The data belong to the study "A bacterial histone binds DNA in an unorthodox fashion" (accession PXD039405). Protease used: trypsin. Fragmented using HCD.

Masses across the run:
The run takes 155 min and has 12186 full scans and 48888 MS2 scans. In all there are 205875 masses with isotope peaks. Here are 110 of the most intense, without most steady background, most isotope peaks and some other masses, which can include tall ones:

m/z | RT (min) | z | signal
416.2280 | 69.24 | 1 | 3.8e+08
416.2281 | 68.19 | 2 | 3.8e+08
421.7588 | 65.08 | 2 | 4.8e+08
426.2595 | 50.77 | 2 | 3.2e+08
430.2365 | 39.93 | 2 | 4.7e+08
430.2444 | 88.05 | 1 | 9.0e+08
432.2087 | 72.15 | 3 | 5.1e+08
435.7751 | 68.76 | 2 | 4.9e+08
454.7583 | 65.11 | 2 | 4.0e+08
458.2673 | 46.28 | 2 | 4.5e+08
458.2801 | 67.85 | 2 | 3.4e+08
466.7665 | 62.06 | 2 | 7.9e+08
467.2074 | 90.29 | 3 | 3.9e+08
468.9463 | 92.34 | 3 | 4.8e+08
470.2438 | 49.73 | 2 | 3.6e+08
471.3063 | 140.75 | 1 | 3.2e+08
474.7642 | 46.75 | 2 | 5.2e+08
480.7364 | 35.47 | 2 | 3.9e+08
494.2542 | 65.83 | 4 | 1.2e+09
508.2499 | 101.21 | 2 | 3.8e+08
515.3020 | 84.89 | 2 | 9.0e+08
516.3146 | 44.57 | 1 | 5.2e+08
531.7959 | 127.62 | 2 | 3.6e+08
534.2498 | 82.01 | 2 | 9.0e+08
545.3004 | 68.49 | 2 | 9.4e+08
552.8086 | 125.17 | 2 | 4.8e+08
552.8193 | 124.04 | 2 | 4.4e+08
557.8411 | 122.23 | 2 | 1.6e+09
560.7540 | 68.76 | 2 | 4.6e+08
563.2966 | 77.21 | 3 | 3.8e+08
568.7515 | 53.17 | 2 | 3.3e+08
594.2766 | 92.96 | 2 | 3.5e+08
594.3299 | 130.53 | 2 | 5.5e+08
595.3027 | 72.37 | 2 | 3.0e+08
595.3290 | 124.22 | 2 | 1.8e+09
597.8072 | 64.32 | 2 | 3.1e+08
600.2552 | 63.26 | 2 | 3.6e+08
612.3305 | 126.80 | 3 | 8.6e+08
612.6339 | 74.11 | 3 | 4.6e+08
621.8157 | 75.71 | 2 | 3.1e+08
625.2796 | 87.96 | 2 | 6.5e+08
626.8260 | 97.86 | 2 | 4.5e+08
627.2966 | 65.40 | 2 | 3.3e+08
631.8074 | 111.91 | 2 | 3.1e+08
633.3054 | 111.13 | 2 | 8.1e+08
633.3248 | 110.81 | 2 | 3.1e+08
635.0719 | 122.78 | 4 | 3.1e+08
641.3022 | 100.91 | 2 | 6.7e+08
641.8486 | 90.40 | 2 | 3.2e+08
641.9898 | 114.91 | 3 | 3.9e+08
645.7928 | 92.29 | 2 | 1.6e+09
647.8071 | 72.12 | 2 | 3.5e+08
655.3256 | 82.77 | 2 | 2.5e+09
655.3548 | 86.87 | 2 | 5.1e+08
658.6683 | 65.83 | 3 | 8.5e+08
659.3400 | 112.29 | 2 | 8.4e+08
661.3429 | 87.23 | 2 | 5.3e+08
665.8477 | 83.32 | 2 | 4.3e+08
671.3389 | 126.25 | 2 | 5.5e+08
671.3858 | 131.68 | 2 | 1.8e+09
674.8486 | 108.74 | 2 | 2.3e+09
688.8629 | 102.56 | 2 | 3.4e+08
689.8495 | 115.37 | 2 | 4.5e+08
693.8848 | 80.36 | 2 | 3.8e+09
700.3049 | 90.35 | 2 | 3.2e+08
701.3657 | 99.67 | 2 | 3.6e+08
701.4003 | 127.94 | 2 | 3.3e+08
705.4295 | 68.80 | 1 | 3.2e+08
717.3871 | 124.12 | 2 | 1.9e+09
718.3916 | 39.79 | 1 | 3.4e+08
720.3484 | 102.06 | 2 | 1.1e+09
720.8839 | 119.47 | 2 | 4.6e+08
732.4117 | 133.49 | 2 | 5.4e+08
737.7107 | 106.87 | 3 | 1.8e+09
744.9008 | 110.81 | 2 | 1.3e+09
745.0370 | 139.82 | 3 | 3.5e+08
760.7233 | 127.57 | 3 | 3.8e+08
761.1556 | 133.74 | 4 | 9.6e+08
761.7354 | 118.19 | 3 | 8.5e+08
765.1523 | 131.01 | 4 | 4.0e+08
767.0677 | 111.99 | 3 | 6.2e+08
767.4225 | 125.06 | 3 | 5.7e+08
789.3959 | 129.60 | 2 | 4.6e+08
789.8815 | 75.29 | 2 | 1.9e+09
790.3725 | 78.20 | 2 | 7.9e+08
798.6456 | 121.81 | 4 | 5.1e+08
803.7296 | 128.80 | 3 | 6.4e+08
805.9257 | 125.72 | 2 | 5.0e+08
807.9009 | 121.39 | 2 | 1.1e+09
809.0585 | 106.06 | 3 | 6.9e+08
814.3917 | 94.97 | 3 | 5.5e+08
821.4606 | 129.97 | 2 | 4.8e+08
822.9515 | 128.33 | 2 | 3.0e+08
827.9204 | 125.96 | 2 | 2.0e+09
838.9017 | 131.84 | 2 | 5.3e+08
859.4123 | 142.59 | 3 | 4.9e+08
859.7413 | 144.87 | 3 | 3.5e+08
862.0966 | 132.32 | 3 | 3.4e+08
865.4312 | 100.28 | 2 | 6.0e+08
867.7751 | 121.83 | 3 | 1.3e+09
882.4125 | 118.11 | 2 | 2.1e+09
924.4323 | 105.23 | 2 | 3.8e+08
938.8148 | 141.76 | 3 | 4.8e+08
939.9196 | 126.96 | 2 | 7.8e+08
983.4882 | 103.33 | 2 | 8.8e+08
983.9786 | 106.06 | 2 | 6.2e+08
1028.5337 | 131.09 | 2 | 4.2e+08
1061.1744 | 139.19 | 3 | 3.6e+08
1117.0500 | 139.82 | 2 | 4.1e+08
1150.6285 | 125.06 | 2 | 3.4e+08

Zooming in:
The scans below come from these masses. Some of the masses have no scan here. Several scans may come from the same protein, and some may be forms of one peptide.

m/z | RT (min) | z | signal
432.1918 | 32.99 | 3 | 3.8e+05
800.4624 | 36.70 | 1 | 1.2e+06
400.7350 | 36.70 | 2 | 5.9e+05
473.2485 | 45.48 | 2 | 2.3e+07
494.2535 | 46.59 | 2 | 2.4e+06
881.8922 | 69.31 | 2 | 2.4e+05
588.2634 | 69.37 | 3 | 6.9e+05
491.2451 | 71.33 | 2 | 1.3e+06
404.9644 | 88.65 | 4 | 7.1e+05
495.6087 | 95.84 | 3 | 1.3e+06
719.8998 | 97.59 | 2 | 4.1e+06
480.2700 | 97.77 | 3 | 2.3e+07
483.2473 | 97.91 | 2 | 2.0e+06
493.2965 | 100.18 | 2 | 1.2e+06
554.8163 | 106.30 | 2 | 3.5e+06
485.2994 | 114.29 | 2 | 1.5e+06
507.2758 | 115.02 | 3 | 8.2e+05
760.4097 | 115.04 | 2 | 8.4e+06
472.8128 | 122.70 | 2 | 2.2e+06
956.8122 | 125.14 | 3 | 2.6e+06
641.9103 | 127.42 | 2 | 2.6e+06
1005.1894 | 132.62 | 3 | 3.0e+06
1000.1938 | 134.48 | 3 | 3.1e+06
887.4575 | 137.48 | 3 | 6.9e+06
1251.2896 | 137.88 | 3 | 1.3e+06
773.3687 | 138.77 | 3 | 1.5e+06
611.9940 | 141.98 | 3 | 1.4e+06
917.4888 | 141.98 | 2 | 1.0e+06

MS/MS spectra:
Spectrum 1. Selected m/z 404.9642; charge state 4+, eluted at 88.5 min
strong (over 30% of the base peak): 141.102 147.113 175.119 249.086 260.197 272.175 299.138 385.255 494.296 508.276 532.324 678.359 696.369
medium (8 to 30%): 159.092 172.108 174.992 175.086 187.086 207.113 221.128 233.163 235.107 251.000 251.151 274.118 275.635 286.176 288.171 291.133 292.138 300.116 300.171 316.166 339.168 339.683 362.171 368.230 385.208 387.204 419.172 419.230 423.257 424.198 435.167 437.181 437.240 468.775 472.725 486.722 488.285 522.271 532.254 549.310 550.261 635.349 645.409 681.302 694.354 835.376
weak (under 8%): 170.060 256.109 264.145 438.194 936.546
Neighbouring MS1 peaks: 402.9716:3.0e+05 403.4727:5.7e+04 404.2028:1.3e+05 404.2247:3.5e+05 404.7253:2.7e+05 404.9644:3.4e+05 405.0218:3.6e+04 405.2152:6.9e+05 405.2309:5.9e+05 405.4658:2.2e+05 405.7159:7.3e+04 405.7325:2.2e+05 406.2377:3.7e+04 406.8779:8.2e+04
Ions assigned: 175.119 -> y1+, 385.255 -> y3+, 532.324 -> y4+, 645.409 -> y5+, 936.546 -> y8+, 468.775 -> y8++, 300.116 -> b3+, 550.261 -> b5+, 275.635 -> b5++, 681.302 -> b6+, 835.376 -> b8+, 486.722 -> b9++, 368.230 -> y3-NH3+, 532.254 -> b5-H2O+, 292.138 -> int PGH
Potential peptides: {"PSDIHMPGHIFPIR": "very strong"}

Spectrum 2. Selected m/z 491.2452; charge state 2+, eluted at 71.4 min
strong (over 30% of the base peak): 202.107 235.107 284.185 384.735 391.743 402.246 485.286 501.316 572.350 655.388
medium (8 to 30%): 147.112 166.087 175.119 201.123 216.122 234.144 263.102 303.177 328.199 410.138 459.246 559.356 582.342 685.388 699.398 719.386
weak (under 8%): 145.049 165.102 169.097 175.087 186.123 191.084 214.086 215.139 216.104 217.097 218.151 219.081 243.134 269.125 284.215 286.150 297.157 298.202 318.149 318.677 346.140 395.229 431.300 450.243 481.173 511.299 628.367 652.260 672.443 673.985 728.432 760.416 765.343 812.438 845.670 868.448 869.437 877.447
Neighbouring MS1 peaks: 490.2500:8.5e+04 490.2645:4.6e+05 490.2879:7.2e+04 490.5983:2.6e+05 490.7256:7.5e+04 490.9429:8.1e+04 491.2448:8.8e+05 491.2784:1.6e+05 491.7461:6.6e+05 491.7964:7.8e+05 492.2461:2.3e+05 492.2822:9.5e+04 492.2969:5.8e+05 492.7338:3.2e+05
Ions assigned: 175.119 -> y1+, 303.177 -> y2+, 402.246 -> y3+, 501.316 -> y4+, 572.350 -> y5+, 719.386 -> y6+, 263.102 -> b2+, 410.138 -> b3+, 481.173 -> b4+, 286.150 -> y2-NH3+, 655.388 -> y6-CH4SO+, 346.140 -> b3-CH4SO+, 235.107 -> a2+, 459.246 -> parent-CH4SO++, 318.149 -> int M(ox)AV
Potential peptides: {"DFM(ox)AVVQR": "very strong"}

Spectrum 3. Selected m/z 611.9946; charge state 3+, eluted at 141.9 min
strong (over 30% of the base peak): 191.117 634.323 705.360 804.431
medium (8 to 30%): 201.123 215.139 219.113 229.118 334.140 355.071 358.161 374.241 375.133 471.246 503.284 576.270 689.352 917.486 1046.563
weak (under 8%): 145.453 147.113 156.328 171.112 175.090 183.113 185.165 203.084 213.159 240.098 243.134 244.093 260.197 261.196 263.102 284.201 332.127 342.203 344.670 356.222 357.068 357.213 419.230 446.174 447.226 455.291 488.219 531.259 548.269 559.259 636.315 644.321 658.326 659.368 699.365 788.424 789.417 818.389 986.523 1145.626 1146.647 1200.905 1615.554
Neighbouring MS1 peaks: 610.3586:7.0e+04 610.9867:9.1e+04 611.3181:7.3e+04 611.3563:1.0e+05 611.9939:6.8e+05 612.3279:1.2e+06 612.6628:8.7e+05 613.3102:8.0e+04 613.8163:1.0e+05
Ions assigned: 147.113 -> y1+, 260.197 -> y2+, 374.241 -> y3+, 503.284 -> y4+, 634.323 -> y5+, 705.360 -> y6+, 804.431 -> y7+, 1046.563 -> y9+, 1145.626 -> y10+, 219.113 -> b2+, 334.140 -> b3+, 447.226 -> b4+, 576.270 -> b5+, 689.352 -> b6+, 788.424 -> b7+, 357.213 -> y3-NH3+, 344.670 -> y6-NH3++, 191.117 -> a2+, 419.230 -> a4+, 548.269 -> a5+, 917.486 -> parent++, 171.112 -> int VA, 175.090 -> int AM-CO, 185.165 -> int IV-CO, 201.123 -> int DI-CO, 203.084 -> int AM, 213.159 -> int IV, 215.139 -> int IE-CO, 229.118 -> int DI, 243.134 -> int IE, 244.093 -> int EN, 263.102 -> int FD, 332.127 -> int AME, 342.203 -> int EIV, 356.222 -> int IEI, 358.161 -> int DIE, 375.133 -> int MEN, 446.174 -> int AMEN, 455.291 -> int IEIV, 471.246 -> int DIEI, 488.219 -> int MENL
Potential peptides: {"AFDIEIVEIVAMENLK": "very strong"}

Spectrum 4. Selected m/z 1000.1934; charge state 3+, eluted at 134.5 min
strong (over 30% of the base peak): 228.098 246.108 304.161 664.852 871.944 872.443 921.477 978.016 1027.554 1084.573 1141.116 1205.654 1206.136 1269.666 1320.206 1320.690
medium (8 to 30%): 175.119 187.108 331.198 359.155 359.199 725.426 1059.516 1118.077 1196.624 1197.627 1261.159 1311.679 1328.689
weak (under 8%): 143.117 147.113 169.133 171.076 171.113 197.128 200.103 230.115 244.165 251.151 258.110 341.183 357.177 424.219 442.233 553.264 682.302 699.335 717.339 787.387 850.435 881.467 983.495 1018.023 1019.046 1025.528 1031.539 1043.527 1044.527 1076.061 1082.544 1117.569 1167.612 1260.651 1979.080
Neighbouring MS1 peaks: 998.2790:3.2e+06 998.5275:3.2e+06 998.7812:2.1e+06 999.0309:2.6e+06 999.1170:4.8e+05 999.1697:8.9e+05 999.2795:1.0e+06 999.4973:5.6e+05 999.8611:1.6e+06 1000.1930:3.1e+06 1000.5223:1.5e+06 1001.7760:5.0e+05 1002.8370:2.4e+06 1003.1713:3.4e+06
Ions assigned: 175.119 -> y1+, 304.161 -> y2+, 1059.516 -> y9+, 1328.689 -> y11+, 664.852 -> y11++, 871.944 -> y15++, 921.477 -> y16++, 978.016 -> y17++, 1027.554 -> y18++, 1084.573 -> y19++, 1141.116 -> y20++, 1269.666 -> y22++, 1320.206 -> y23++, 246.108 -> b3+, 717.339 -> b7+, 1043.527 -> b10+, 1311.679 -> y11-NH3+, 1019.046 -> y18-NH3++, 1076.061 -> y19-NH3++, 1196.624 -> y21-H2O++, 1260.651 -> y22-H2O++, 1261.159 -> y22-NH3++, 171.076 -> b2-H2O+, 228.098 -> b3-H2O+, 341.183 -> b4-H2O+, 442.233 -> b5-H2O+, 699.335 -> b7-H2O+, 1025.528 -> b10-H2O+, 143.117 -> int GL-CO, 171.113 -> int GL, 230.115 -> int TQ, 258.110 -> int QE, 357.177 -> int ELN, 359.155 -> int TQE, 872.443 -> y15++ iso1, 1044.527 -> b10+ iso1
Potential peptides: {"TSGLTQELNVLVGLEDIRPTTPLMDER isolated at M+1": "very strong"}

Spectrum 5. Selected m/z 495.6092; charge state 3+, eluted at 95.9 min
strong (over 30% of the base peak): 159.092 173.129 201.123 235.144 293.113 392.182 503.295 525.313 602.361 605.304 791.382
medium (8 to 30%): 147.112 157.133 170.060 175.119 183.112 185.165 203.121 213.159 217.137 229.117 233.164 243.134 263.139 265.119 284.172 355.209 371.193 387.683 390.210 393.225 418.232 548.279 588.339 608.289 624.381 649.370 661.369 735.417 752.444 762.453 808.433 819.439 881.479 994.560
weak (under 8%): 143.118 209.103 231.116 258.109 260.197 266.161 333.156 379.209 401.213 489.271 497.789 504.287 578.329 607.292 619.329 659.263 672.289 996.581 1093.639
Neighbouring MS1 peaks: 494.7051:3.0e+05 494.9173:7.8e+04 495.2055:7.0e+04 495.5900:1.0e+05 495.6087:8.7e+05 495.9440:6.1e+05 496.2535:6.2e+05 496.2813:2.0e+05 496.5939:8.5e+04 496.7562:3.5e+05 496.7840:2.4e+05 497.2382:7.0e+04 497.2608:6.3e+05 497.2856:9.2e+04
Ions assigned: 147.112 -> y1+, 284.172 -> y2+, 355.209 -> y3+, 525.313 -> y5+, 624.381 -> y6+, 752.444 -> y7+, 881.479 -> y8+, 994.560 -> y9+, 497.789 -> y9++, 1093.639 -> y10+, 263.139 -> b2+, 392.182 -> b3+, 266.161 -> y2-H2O+, 735.417 -> y7-NH3+, 489.271 -> y9-NH3++, 235.144 -> a2+, 371.193 -> int LEQ, 379.209 -> int GLAH
Potential peptides: {"VYEVLEQVGLAHK": "very strong"}

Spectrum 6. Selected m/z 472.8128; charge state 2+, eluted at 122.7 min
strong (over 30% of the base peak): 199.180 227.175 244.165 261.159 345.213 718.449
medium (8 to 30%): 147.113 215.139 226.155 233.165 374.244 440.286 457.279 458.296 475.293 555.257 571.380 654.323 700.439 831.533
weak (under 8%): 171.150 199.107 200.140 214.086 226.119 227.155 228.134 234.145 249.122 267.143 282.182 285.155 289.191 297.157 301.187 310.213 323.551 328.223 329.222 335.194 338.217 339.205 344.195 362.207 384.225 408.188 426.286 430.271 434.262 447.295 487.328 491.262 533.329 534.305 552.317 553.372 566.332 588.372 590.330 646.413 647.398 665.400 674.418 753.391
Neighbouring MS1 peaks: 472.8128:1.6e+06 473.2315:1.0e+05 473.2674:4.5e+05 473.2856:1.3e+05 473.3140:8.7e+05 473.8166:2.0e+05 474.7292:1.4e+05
Ions assigned: 147.113 -> y1+, 244.165 -> y2+, 345.213 -> y3+, 458.296 -> y4+, 571.380 -> y5+, 718.449 -> y6+, 831.533 -> y7+, 227.175 -> b2+, 374.244 -> b3+, 487.328 -> b4+, 226.155 -> y2-H2O+, 440.286 -> y4-H2O+, 553.372 -> y5-H2O+, 700.439 -> y6-H2O+, 199.180 -> a2+, 199.107 -> int TP, 215.139 -> int LT, 233.165 -> int LF-CO, 261.159 -> int LF, 310.213 -> int LLT-H2O, 328.223 -> int LLT, 475.293 -> int FLLT
Potential peptides: {"ILFLLTPK": "very strong"}

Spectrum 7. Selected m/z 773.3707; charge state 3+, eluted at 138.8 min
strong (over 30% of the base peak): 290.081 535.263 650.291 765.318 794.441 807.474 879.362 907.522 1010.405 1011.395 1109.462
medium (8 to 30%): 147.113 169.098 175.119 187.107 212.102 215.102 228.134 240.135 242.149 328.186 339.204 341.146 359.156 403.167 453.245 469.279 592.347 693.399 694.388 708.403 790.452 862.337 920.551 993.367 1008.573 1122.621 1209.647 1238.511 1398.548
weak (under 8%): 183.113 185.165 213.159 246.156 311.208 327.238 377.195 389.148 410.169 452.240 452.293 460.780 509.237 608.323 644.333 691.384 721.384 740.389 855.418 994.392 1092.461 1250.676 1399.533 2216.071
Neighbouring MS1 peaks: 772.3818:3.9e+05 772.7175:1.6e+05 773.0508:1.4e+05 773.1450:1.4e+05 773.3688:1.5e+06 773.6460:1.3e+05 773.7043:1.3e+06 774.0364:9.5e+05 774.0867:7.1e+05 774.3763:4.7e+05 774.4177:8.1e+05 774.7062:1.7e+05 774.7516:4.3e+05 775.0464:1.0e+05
Ions assigned: 175.119 -> y1+, 246.156 -> y2+, 377.195 -> y3+, 535.263 -> y5+, 650.291 -> y6+, 765.318 -> y7+, 879.362 -> y8+, 1010.405 -> y9+, 1109.462 -> y10+, 1238.511 -> y11+, 1398.548 -> y12+, 242.149 -> b3+, 469.279 -> b5+, 708.403 -> b8+, 807.474 -> b9+, 920.551 -> b10+, 862.337 -> y8-NH3+, 993.367 -> y9-NH3+, 691.384 -> b8-NH3+, 790.452 -> b9-NH3+, 169.098 -> int PA, 185.165 -> int VI-CO, 212.102 -> int NP, 213.159 -> int VI, 228.134 -> int LN, 240.135 -> int PAA, 290.081 -> int C(cam)E, 339.204 -> int PAAV, 389.148 -> int C(cam)EV, 403.167 -> int IC(cam)E
Potential peptides: {"LAGLNPAAVIC(cam)EVMNDDGTMAR": "very strong"}
Probable co-eluting peptide: VDGSVSVLVDVQNTLTTNAFLK [z=3] - 147.113 -> y1+, 215.102 -> b2+, 359.156 -> b4+, 592.347 -> y5+, 794.441 -> y7+, 907.522 -> y8+, 1008.573 -> y9+, 1122.621 -> y10+, 1250.676 -> y11+

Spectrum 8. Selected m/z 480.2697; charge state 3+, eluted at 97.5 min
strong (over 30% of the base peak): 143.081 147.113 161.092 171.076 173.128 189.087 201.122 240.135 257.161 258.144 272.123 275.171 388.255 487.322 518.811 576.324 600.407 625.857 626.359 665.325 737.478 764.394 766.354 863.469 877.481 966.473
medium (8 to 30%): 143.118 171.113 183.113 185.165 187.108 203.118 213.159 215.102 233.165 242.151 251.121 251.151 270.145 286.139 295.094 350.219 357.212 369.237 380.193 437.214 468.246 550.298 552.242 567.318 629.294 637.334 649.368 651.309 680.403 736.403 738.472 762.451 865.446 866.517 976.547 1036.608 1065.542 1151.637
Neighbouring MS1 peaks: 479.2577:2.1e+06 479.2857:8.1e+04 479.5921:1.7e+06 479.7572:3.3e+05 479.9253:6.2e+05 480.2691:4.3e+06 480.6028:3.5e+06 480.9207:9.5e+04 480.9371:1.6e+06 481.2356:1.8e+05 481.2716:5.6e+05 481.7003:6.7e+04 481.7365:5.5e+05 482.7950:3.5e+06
Ions assigned: 147.113 -> y1+, 275.171 -> y2+, 388.255 -> y3+, 487.322 -> y4+, 600.407 -> y5+, 369.237 -> y6++, 1036.608 -> y9+, 518.811 -> y9++, 1151.637 -> y10+, 576.324 -> y10++, 625.857 -> y11++, 189.087 -> b2+, 257.161 -> y2-H2O+, 258.144 -> y2-NH3+, 567.318 -> y10-H2O++, 171.076 -> b2-H2O+, 270.145 -> b3-H2O+, 161.092 -> a2+, 143.118 -> int GL-CO, 171.113 -> int GL, 173.128 -> int TV-CO, 183.113 -> int TV-H2O, 185.165 -> int LV-CO, 187.108 -> int VD-CO, 201.122 -> int TV, 213.159 -> int LV, 215.102 -> int VD, 242.151 -> int IQ, 251.151 -> int HL, 272.123 -> int VDG, 286.139 -> int DGL, 350.219 -> int HLV, 380.193 -> int LEH, 437.214 -> int GLEH, 626.359 -> y11++ iso1
Potential peptides: {"STVDGLEHLVIQK": "very strong"}

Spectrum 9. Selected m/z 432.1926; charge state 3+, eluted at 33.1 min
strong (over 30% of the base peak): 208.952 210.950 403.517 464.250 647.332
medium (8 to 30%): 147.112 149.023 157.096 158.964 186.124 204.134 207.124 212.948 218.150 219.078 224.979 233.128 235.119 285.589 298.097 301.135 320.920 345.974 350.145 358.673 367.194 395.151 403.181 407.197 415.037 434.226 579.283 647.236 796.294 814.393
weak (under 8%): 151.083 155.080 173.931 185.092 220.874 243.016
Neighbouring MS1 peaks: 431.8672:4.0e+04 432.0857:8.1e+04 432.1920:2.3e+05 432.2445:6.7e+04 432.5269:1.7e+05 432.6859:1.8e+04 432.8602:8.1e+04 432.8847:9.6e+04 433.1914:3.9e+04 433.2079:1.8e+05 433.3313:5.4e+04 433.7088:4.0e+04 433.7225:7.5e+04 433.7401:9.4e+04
Ions assigned: 147.112 -> y1+, 204.134 -> y2+, 367.194 -> y3+, 464.250 -> y4+, 579.283 -> y5+, 358.673 -> y6++, 407.197 -> y7++, 403.181 -> y10+++, 185.092 -> b2+, 186.124 -> y2-H2O+, 157.096 -> a2+, 350.145 -> int PHD, 395.151 -> int PC(cam)H
Potential peptides: {"SPC(cam)HPHDPYGK": "very strong"}

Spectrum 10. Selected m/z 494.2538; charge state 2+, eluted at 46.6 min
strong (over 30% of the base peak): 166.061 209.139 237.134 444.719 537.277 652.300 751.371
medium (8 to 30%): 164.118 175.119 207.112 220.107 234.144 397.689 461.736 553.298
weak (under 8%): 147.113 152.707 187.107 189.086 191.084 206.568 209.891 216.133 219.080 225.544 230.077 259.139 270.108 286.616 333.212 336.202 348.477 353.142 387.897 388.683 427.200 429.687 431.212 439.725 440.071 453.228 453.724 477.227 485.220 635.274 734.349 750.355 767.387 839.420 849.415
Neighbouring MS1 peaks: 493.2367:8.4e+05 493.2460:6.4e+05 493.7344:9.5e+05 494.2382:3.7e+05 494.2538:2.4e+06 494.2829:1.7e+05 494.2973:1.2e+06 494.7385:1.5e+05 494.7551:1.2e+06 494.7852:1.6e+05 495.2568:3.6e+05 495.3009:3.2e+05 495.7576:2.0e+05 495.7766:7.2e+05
Ions assigned: 175.119 -> y1+, 537.277 -> y4+, 652.300 -> y5+, 751.371 -> y6+, 444.719 -> y7++, 237.134 -> b2+, 336.202 -> b3+, 259.139 -> y2-NH3+, 635.274 -> y5-NH3+, 734.349 -> y6-NH3+, 209.139 -> a2+, 230.077 -> int DN
Potential peptides: {"VHVDNFTR": "very strong"}

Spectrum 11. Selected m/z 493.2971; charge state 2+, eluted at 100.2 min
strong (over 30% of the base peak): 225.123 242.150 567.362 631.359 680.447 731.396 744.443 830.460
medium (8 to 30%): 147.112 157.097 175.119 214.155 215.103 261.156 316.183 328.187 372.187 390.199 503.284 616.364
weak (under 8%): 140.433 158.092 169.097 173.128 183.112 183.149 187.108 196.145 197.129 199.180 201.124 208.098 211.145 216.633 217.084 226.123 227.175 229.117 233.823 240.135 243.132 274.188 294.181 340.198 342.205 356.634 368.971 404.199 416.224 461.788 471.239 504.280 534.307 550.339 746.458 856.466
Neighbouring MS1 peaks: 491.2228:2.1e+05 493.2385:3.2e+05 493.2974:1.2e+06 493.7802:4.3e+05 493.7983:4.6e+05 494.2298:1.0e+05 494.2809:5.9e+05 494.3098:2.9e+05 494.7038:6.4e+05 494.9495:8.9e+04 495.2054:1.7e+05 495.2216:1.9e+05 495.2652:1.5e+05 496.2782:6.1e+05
Ions assigned: 175.119 -> y1+, 274.188 -> y2+, 534.307 -> y4+, 631.359 -> y5+, 316.183 -> y5++, 744.443 -> y6+, 242.150 -> b2+, 158.092 -> y1-NH3+, 404.199 -> y3-NH3+, 567.362 -> y5-CH4SO+, 680.447 -> y6-CH4SO+, 225.123 -> b2-NH3+, 214.155 -> a2+
Potential peptides: {"LQLPLM(ox)VR": "very strong"}

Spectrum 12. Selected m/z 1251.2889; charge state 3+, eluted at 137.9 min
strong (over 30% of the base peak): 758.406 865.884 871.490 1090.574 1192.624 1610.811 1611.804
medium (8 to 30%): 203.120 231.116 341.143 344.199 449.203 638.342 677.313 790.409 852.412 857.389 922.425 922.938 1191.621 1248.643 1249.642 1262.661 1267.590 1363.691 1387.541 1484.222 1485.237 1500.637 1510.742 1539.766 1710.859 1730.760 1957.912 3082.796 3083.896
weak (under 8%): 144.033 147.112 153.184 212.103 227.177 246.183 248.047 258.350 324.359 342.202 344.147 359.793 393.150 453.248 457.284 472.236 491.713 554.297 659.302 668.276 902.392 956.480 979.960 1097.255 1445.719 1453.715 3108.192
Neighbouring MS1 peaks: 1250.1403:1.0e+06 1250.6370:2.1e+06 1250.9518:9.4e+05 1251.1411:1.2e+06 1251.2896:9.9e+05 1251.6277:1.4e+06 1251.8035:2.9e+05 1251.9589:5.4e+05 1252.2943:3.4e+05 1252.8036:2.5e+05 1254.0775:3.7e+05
Ions assigned: 147.112 -> y1+, 246.183 -> y2+, 638.342 -> y5+, 1090.574 -> y9+, 1191.621 -> y10+, 1262.661 -> y11+, 231.116 -> b2+, 344.199 -> b3+, 457.284 -> b4+, 1730.760 -> b15+, 865.884 -> b15++, 922.425 -> b16++, 203.120 -> a2+, 342.202 -> int DLI, 449.203 -> int EFAT, 453.248 -> int PQNI, 1192.624 -> y10+ iso1
Potential peptides: {"MVILVDDEDRENEGDLILAAEFATPQNINFMVK isolated at M+2": "strong"}

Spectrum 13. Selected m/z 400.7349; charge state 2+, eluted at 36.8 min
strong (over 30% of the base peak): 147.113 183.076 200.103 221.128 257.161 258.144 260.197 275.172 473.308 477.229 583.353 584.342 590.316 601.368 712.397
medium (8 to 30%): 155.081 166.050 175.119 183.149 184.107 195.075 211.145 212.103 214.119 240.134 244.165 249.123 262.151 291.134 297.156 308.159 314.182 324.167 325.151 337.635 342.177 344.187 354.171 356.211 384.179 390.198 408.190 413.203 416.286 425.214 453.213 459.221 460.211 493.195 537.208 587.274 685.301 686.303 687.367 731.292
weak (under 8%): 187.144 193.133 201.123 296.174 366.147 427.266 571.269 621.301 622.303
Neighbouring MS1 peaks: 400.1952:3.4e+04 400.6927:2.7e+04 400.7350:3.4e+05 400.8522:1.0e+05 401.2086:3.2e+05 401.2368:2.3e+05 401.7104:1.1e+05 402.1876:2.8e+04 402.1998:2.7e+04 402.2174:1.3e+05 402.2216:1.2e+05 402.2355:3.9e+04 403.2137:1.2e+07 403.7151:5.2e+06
Ions assigned: 147.113 -> y1+, 260.197 -> y2+, 416.286 -> y4+, 473.308 -> y5+, 601.368 -> y6+, 200.103 -> b2+, 584.342 -> y6-NH3+, 712.397 -> y7-NH3+, 183.076 -> b2-NH3+, 214.119 -> int GGV, 342.177 -> int QGGV
Potential peptides: {"AQQGGVLK": "very strong"}
Probable co-eluting peptide: NPLSDQK [z=2] - 212.103 -> b2+, 275.172 -> y2+, 390.198 -> y3+, 477.229 -> y4+, 590.316 -> y5+, 687.367 -> y6+

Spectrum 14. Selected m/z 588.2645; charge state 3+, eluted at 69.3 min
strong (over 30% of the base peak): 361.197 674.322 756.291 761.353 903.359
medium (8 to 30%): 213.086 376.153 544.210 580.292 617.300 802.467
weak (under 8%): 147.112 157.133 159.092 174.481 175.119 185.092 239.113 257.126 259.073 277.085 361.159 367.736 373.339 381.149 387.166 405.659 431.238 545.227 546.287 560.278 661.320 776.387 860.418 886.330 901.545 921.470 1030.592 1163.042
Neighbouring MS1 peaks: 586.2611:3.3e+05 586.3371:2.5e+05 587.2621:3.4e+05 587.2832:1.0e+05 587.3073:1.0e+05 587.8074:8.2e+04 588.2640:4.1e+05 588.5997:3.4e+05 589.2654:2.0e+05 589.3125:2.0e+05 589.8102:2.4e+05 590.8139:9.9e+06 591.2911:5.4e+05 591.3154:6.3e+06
Ions assigned: 175.119 -> y1+, 431.238 -> y3+, 560.278 -> y4+, 617.300 -> y5+, 674.322 -> y6+, 761.353 -> y7+, 860.418 -> y8+, 381.149 -> b3+, 544.210 -> b4+, 756.291 -> b6+, 903.359 -> b7+, 545.227 -> b9++, 886.330 -> b7-NH3+, 185.092 -> int PD-CO, 213.086 -> int PD
Potential peptides: {"HDQYPDFVSGGEQQR": "very strong"}

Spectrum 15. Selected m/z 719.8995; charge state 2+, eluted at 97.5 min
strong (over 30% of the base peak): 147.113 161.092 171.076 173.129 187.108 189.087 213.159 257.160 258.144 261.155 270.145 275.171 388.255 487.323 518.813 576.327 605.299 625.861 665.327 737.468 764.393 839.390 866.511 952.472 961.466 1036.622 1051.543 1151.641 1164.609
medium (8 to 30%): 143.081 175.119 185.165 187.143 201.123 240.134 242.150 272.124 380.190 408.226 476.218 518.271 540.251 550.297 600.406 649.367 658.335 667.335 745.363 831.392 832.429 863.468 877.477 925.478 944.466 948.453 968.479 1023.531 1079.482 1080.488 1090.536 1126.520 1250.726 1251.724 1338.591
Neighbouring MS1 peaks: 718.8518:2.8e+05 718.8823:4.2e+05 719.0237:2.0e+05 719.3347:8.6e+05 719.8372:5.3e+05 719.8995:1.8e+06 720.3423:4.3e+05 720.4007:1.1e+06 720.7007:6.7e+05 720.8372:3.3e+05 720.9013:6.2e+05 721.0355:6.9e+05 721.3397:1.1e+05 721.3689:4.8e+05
Same neutral mass as scan 8, in a different charge state and at about the same time. Recurring here: that scan's y3+, y4+, y5+, y9+, y9++, y10+, y10++ and y11++.
Ions assigned: 147.113 -> y1+, 275.171 -> y2+, 388.255 -> y3+, 487.323 -> y4+, 600.406 -> y5+, 737.468 -> y6+, 866.511 -> y7+, 1036.622 -> y9+, 518.813 -> y9++, 1151.641 -> y10+, 576.327 -> y10++, 1250.726 -> y11+, 625.861 -> y11++, 189.087 -> b2+, 839.390 -> b8+, 952.472 -> b9+, 1051.543 -> b10+, 257.160 -> y2-H2O+, 258.144 -> y2-NH3+, 171.076 -> b2-H2O+, 270.145 -> b3-H2O+, 161.092 -> a2+, 173.129 -> int TV-CO, 185.165 -> int LV-CO, 201.123 -> int TV, 213.159 -> int LV, 242.150 -> int IQ, 272.124 -> int VDG, 1251.724 -> y11+ iso1
Potential peptides: {"STVDGLEHLVIQK": "very strong"}

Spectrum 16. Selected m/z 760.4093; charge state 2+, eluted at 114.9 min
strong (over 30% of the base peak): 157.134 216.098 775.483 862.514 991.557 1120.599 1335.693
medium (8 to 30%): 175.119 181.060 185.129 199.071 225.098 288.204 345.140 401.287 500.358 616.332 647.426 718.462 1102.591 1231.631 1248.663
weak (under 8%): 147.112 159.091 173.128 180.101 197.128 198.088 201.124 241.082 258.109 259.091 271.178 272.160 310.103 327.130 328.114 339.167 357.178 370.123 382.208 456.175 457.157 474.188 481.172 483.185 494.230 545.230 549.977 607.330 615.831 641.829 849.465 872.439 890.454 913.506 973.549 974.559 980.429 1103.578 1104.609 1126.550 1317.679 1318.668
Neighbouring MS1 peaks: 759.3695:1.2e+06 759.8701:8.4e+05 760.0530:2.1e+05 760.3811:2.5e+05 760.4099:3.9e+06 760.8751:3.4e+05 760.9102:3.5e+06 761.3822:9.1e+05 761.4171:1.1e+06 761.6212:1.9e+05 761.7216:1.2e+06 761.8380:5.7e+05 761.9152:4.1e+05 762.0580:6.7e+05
Ions assigned: 175.119 -> y1+, 288.204 -> y2+, 401.287 -> y3+, 500.358 -> y4+, 647.426 -> y5+, 718.462 -> y6+, 775.483 -> y7+, 862.514 -> y8+, 991.557 -> y9+, 1120.599 -> y10+, 1248.663 -> y11+, 1335.693 -> y12+, 185.129 -> b2+, 272.160 -> b3+, 271.178 -> y2-NH3+, 973.549 -> y9-H2O+, 1102.591 -> y10-H2O+, 1103.578 -> y10-NH3+, 1231.631 -> y11-NH3+, 615.831 -> y11-H2O++, 1317.679 -> y12-H2O+, 1318.668 -> y12-NH3+, 382.208 -> b4-H2O+, 157.134 -> a2+, 173.128 -> int IS-CO, 198.088 -> int SQ-H2O, 201.124 -> int IS, 216.098 -> int SQ, 241.082 -> int EE-H2O, 258.109 -> int QE, 259.091 -> int EE, 327.130 -> int SQE-H2O, 345.140 -> int SQE, 616.332 -> y11-H2O++ iso1, 974.559 -> y9-H2O+ iso1
Potential peptides: {"AISQEESGAFVLLR": "very strong"}

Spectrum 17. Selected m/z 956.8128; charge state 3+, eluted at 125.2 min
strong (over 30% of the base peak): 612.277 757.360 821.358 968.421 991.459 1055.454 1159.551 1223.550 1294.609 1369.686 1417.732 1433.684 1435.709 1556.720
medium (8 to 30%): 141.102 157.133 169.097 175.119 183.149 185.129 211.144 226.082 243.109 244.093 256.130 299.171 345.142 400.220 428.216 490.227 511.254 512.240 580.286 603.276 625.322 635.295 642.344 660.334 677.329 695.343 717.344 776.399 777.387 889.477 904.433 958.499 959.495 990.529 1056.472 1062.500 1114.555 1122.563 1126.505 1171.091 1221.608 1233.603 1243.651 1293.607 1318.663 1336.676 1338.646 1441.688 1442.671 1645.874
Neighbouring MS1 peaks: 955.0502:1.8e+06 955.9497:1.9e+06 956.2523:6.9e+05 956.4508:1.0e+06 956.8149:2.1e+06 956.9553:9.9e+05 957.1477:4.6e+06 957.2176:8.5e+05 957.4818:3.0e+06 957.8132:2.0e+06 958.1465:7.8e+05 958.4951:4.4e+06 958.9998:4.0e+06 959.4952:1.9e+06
Ions assigned: 175.119 -> y1+, 635.295 -> y5+, 821.358 -> y7+, 968.421 -> y8+, 1055.454 -> y9+, 1126.505 -> y10+, 1223.550 -> y11+, 612.277 -> y11++, 1433.684 -> y13+, 717.344 -> y13++, 185.129 -> b2+, 299.171 -> b3+, 428.216 -> b4+, 642.344 -> b6+, 625.322 -> b11++, 1336.676 -> b12+, 1645.874 -> b15+, 757.360 -> y7-CH4SO+, 904.433 -> y8-CH4SO+, 991.459 -> y9-CH4SO+, 1062.500 -> y10-CH4SO+, 1159.551 -> y11-CH4SO+, 603.276 -> y11-H2O++, 1369.686 -> y13-CH4SO+, 511.254 -> b5-H2O+, 512.240 -> b5-NH3+, 1318.663 -> b12-H2O+, 660.334 -> b12-NH3++, 1417.732 -> b13-H2O+, 1338.646 -> b25-H2O++, 157.133 -> a2+, 400.220 -> a4+, 141.102 -> int PA-CO, 169.097 -> int PA, 183.149 -> int PL-CO, 211.144 -> int PL, 226.082 -> int NE-H2O, 244.093 -> int NE, 256.130 -> int PAS, 345.142 -> int NET
Potential peptides: {"LANETLVEELHSVPLPASFGENM(ox)QAR": "very strong"}
Probable co-eluting peptide: GANLDFGDYGLQAVEEGR [z=2] - 243.109 -> b3+, 490.227 -> y4+, 958.499 -> y9+, 1293.607 -> y12+

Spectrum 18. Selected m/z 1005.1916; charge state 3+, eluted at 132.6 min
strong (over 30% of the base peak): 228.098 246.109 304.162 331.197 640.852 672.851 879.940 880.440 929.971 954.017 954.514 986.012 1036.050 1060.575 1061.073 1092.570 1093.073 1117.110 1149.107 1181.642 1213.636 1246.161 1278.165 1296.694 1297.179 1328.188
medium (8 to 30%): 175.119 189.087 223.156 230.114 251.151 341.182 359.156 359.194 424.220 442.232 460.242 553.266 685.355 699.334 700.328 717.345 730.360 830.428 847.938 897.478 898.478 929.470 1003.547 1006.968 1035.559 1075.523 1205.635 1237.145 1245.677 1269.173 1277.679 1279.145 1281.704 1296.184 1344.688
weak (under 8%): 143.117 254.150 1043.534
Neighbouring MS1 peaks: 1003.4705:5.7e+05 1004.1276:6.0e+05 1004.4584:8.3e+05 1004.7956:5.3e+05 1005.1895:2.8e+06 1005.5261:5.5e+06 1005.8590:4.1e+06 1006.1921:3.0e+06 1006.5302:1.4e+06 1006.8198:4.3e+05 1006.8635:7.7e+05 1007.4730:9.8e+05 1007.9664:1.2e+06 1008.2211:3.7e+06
Ions assigned: 175.119 -> y1+, 304.162 -> y2+, 1075.523 -> y9+, 1344.688 -> y11+, 672.851 -> y11++, 730.360 -> y12++, 879.940 -> y15++, 929.470 -> y16++, 986.012 -> y17++, 1035.559 -> y18++, 1092.570 -> y19++, 1149.107 -> y20++, 1213.636 -> y21++, 1277.679 -> y22++, 1328.188 -> y23++, 189.087 -> b2+, 246.109 -> b3+, 359.194 -> b4+, 460.242 -> b5+, 717.345 -> b7+, 830.428 -> b8+, 1043.534 -> b10+, 640.852 -> y11-CH4SO++, 847.938 -> y15-CH4SO++, 897.478 -> y16-CH4SO++, 954.017 -> y17-CH4SO++, 1003.547 -> y18-CH4SO++, 1117.110 -> y20-CH4SO++, 1181.642 -> y21-CH4SO++, 1269.173 -> y22-NH3++, 1296.184 -> y23-CH4SO++, 228.098 -> b3-H2O+, 341.182 -> b4-H2O+, 442.232 -> b5-H2O+, 699.334 -> b7-H2O+, 700.328 -> b7-NH3+, 1060.575 -> b20-NH3++, 331.197 -> a4+, 230.114 -> int TQ, 359.156 -> int TQE, 880.440 -> y15++ iso1, 929.971 -> y16++ iso1, 954.514 -> y17-CH4SO++ iso1, 1061.073 -> b20-NH3++ iso1, 1093.073 -> y19++ iso1, 1296.694 -> y23-CH4SO++ iso1
Potential peptides: {"TSGLTQELNVLVGLEDIRPTTPLM(ox)DER": "very strong"}

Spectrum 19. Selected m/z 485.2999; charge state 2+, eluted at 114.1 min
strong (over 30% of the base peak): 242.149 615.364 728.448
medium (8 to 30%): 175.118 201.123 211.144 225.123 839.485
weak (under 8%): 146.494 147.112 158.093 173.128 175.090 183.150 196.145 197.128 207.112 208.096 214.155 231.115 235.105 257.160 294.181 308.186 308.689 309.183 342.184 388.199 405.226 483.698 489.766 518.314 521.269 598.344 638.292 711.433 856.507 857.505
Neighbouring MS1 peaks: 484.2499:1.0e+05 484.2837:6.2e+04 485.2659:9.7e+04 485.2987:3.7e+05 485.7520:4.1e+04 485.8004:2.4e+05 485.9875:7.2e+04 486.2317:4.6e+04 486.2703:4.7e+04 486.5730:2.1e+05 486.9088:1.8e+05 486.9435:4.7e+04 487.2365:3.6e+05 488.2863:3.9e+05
Against scan 11, the neutral mass is about 15.99 Da lighter. The peaks in common include that scan's b2+ and y1+. Moved by the same mass, divided by the ion's charge: scan 11's y4+ to 518.314, y5+ to 615.364, y5++ to 308.186, y6+ to 728.448.
Ions assigned: 175.118 -> y1+, 405.226 -> y3+, 518.314 -> y4+, 615.364 -> y5+, 308.186 -> y5++, 728.448 -> y6+, 856.507 -> y7+, 242.149 -> b2+, 158.093 -> y1-NH3+, 257.160 -> y2-NH3+, 388.199 -> y3-NH3+, 598.344 -> y5-NH3+, 839.485 -> y7-NH3+, 225.123 -> b2-NH3+, 214.155 -> a2+, 183.150 -> int LP-CO, 211.144 -> int LP, 231.115 -> int MV, 342.184 -> int PLM
Potential peptides: {"LQLPLMVR": "very strong"}

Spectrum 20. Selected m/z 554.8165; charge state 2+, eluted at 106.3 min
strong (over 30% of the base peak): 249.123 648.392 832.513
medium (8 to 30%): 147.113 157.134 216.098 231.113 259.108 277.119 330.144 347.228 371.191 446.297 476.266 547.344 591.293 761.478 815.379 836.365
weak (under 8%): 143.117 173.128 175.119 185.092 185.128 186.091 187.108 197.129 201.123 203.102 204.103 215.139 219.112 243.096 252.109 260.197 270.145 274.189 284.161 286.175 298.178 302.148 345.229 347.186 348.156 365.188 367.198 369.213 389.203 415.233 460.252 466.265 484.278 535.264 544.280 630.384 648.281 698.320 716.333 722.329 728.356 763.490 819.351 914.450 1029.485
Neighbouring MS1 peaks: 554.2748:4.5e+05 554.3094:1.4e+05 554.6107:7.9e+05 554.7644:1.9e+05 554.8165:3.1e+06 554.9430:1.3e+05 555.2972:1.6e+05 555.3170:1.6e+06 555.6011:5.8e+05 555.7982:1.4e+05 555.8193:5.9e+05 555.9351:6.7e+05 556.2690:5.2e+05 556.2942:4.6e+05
Ions assigned: 147.113 -> y1+, 260.197 -> y2+, 347.228 -> y3+, 446.297 -> y4+, 547.344 -> y5+, 648.392 -> y6+, 761.478 -> y7+, 832.513 -> y8+, 277.119 -> b2+, 348.156 -> b3+, 630.384 -> y6-H2O+, 259.108 -> b2-H2O+, 330.144 -> b3-H2O+, 544.280 -> b5-H2O+, 249.123 -> a2+, 157.134 -> int AI-CO, 173.128 -> int TV-CO, 185.092 -> int TT-H2O, 185.128 -> int AI, 187.108 -> int VS, 197.129 -> int IT-H2O, 201.123 -> int TV, 203.102 -> int TT, 215.139 -> int IT, 219.112 -> int FA, 286.175 -> int AIT, 389.203 -> int TTVS
Potential peptides: {"EFAITTVSLK": "very strong"}
Probable co-eluting peptide: TNVGLFDVSHMGEVR [z=3] - 175.119 -> y1+, 216.098 -> b2+, 274.189 -> y2+, 460.252 -> y4+, 591.293 -> y5+, 815.379 -> y7+, 914.450 -> y8+, 1029.485 -> y9+

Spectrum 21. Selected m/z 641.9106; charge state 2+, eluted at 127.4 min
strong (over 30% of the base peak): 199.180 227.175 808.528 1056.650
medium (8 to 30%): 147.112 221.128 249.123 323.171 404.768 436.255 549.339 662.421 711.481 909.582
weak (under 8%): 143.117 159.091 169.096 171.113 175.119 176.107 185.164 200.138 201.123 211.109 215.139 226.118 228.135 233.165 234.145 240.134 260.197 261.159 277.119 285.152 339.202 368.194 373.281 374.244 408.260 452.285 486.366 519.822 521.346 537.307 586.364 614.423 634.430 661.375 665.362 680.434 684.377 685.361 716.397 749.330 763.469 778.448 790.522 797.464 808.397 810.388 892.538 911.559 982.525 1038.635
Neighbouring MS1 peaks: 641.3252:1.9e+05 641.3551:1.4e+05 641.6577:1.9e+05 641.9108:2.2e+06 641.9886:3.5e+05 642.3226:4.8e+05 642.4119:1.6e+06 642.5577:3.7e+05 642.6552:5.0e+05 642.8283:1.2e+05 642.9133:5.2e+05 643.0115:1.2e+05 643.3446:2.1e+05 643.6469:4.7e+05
Ions assigned: 147.112 -> y1+, 260.197 -> y2+, 373.281 -> y3+, 486.366 -> y4+, 614.423 -> y5+, 711.481 -> y6+, 808.528 -> y7+, 404.768 -> y7++, 909.582 -> y8+, 1056.650 -> y9+, 227.175 -> b2+, 374.244 -> b3+, 797.464 -> b7+, 1038.635 -> y9-H2O+, 519.822 -> y9-H2O++, 892.538 -> b8-H2O+, 199.180 -> a2+, 221.128 -> int FT-CO, 226.118 -> int PQ, 233.165 -> int IF-CO, 249.123 -> int FT, 261.159 -> int IF, 323.171 -> int PPQ, 339.202 -> int PQI, 436.255 -> int PPQI, 452.285 -> int PQIL, 549.339 -> int PPQIL, 662.421 -> int PPQILL
Potential peptides: {"IIFTPPQILLK": "very strong"}

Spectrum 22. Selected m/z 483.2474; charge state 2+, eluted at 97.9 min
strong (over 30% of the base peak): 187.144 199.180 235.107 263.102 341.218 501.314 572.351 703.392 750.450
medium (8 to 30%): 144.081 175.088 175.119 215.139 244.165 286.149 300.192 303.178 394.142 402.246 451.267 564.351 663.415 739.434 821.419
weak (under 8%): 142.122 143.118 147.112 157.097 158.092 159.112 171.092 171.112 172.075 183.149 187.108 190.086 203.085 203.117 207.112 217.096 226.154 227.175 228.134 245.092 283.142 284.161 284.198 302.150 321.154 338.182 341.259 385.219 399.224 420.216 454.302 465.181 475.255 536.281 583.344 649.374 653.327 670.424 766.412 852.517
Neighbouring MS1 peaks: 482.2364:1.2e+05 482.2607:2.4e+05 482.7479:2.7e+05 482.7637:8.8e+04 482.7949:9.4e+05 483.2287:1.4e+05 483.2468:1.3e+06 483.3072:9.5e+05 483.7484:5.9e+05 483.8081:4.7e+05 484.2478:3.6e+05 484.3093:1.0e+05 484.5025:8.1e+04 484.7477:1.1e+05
Relative to scan 2, this peptide measures about 16.00 Da lighter. Recurring here: that scan's b2+, y1+, y2+, y3+, y4+ and y5+. Moved by the same mass: scan 2's b3+ to 394.142, b4+ to 465.181, y6+ to 703.392.
Ions assigned: 175.119 -> y1+, 303.178 -> y2+, 402.246 -> y3+, 501.314 -> y4+, 572.351 -> y5+, 703.392 -> y6+, 263.102 -> b2+, 394.142 -> b3+, 465.181 -> b4+, 158.092 -> y1-NH3+, 286.149 -> y2-NH3+, 385.219 -> y3-NH3+, 245.092 -> b2-H2O+, 235.107 -> a2+, 143.118 -> int AV-CO, 171.112 -> int AV, 175.088 -> int MA-CO, 203.085 -> int MA, 228.134 -> int VQ
Potential peptides: {"DFMAVVQR": "very strong"}
Probable co-eluting peptide: TISVLIYR [z=2] - 215.139 -> b2+, 338.182 -> y2+, 451.267 -> y3+, 564.351 -> y4+, 663.415 -> y5+, 750.450 -> y6+

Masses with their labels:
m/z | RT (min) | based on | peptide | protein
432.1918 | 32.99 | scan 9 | SPC(cam)HPHDPYGK | UDP-N-acetyl-D-quinovosamine 4-epimerase (Q6MMD8)
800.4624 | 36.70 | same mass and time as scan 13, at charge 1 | AQQGGVLK | ribA
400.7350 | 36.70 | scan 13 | AQQGGVLK | ribA
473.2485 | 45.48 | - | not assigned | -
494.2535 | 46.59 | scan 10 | VHVDNFTR | ribA
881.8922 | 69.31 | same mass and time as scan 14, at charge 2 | HDQYPDFVSGGEQQR | ftsE
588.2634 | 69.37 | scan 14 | HDQYPDFVSGGEQQR | ftsE
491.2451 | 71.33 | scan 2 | DFM(ox)AVVQR | ribA
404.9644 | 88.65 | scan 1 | PSDIHMPGHIFPIR | ribA
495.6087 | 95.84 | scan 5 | VYEVLEQVGLAHK | ftsE
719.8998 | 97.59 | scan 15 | STVDGLEHLVIQK | ribA
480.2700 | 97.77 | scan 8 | STVDGLEHLVIQK | ribA
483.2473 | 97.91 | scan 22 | DFMAVVQR | ribA
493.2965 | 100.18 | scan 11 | LQLPLM(ox)VR | ribA
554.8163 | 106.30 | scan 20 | EFAITTVSLK | UDP-N-acetyl-D-quinovosamine 4-epimerase (Q6MMD8)
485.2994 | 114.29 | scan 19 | LQLPLMVR | ribA
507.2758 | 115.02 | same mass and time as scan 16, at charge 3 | AISQEESGAFVLLR | ribA
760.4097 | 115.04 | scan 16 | AISQEESGAFVLLR | ribA
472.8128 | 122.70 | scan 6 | ILFLLTPK | UDP-N-acetyl-D-quinovosamine 4-epimerase (Q6MMD8)
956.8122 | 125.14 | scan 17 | LANETLVEELHSVPLPASFGENM(ox)QAR | ribA
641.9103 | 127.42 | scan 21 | IIFTPPQILLK | UDP-N-acetyl-D-quinovosamine 4-epimerase (Q6MMD8)
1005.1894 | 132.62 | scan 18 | TSGLTQELNVLVGLEDIRPTTPLM(ox)DER | ribA
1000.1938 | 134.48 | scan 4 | TSGLTQELNVLVGLEDIRPTTPLMDER isolated at M+1 | ribA
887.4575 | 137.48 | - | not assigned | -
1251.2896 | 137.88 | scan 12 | MVILVDDEDRENEGDLILAAEFATPQNINFMVK isolated at M+2 | ribA
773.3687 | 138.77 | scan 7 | LAGLNPAAVIC(cam)EVMNDDGTMAR | ribA
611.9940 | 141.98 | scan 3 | AFDIEIVEIVAMENLK | ribA
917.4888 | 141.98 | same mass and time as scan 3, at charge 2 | AFDIEIVEIVAMENLK | ribA

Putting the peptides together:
- Scans 1, 2, 3, 4, 7, 8, 10, 11, 12, 13, 15, 16, 17, 18, 19 and 22: 12 peptides of 3,4-dihydroxy-2-butanone 4-phosphate synthase (ribA, Q6MIV8). These scans cover residues 18-50, 68-75, 120-141, 155-176, 202-227, 231-243, 256-271, 282-295, 300-326 and 358-373 of its 376 residues.
- Scans 5 and 14: 2 peptides of Cell division ATP-binding protein FtsE (ftsE, Q6MRC3). These scans cover residues 118-145 of its 220 residues.
- Scans 6, 9, 20 and 21: 4 peptides of UDP-N-acetyl-D-quinovosamine 4-epimerase (Bd1697, Q6MMD8). These scans cover residues 24-33, 115-125 and 233-251 of its 289 residues.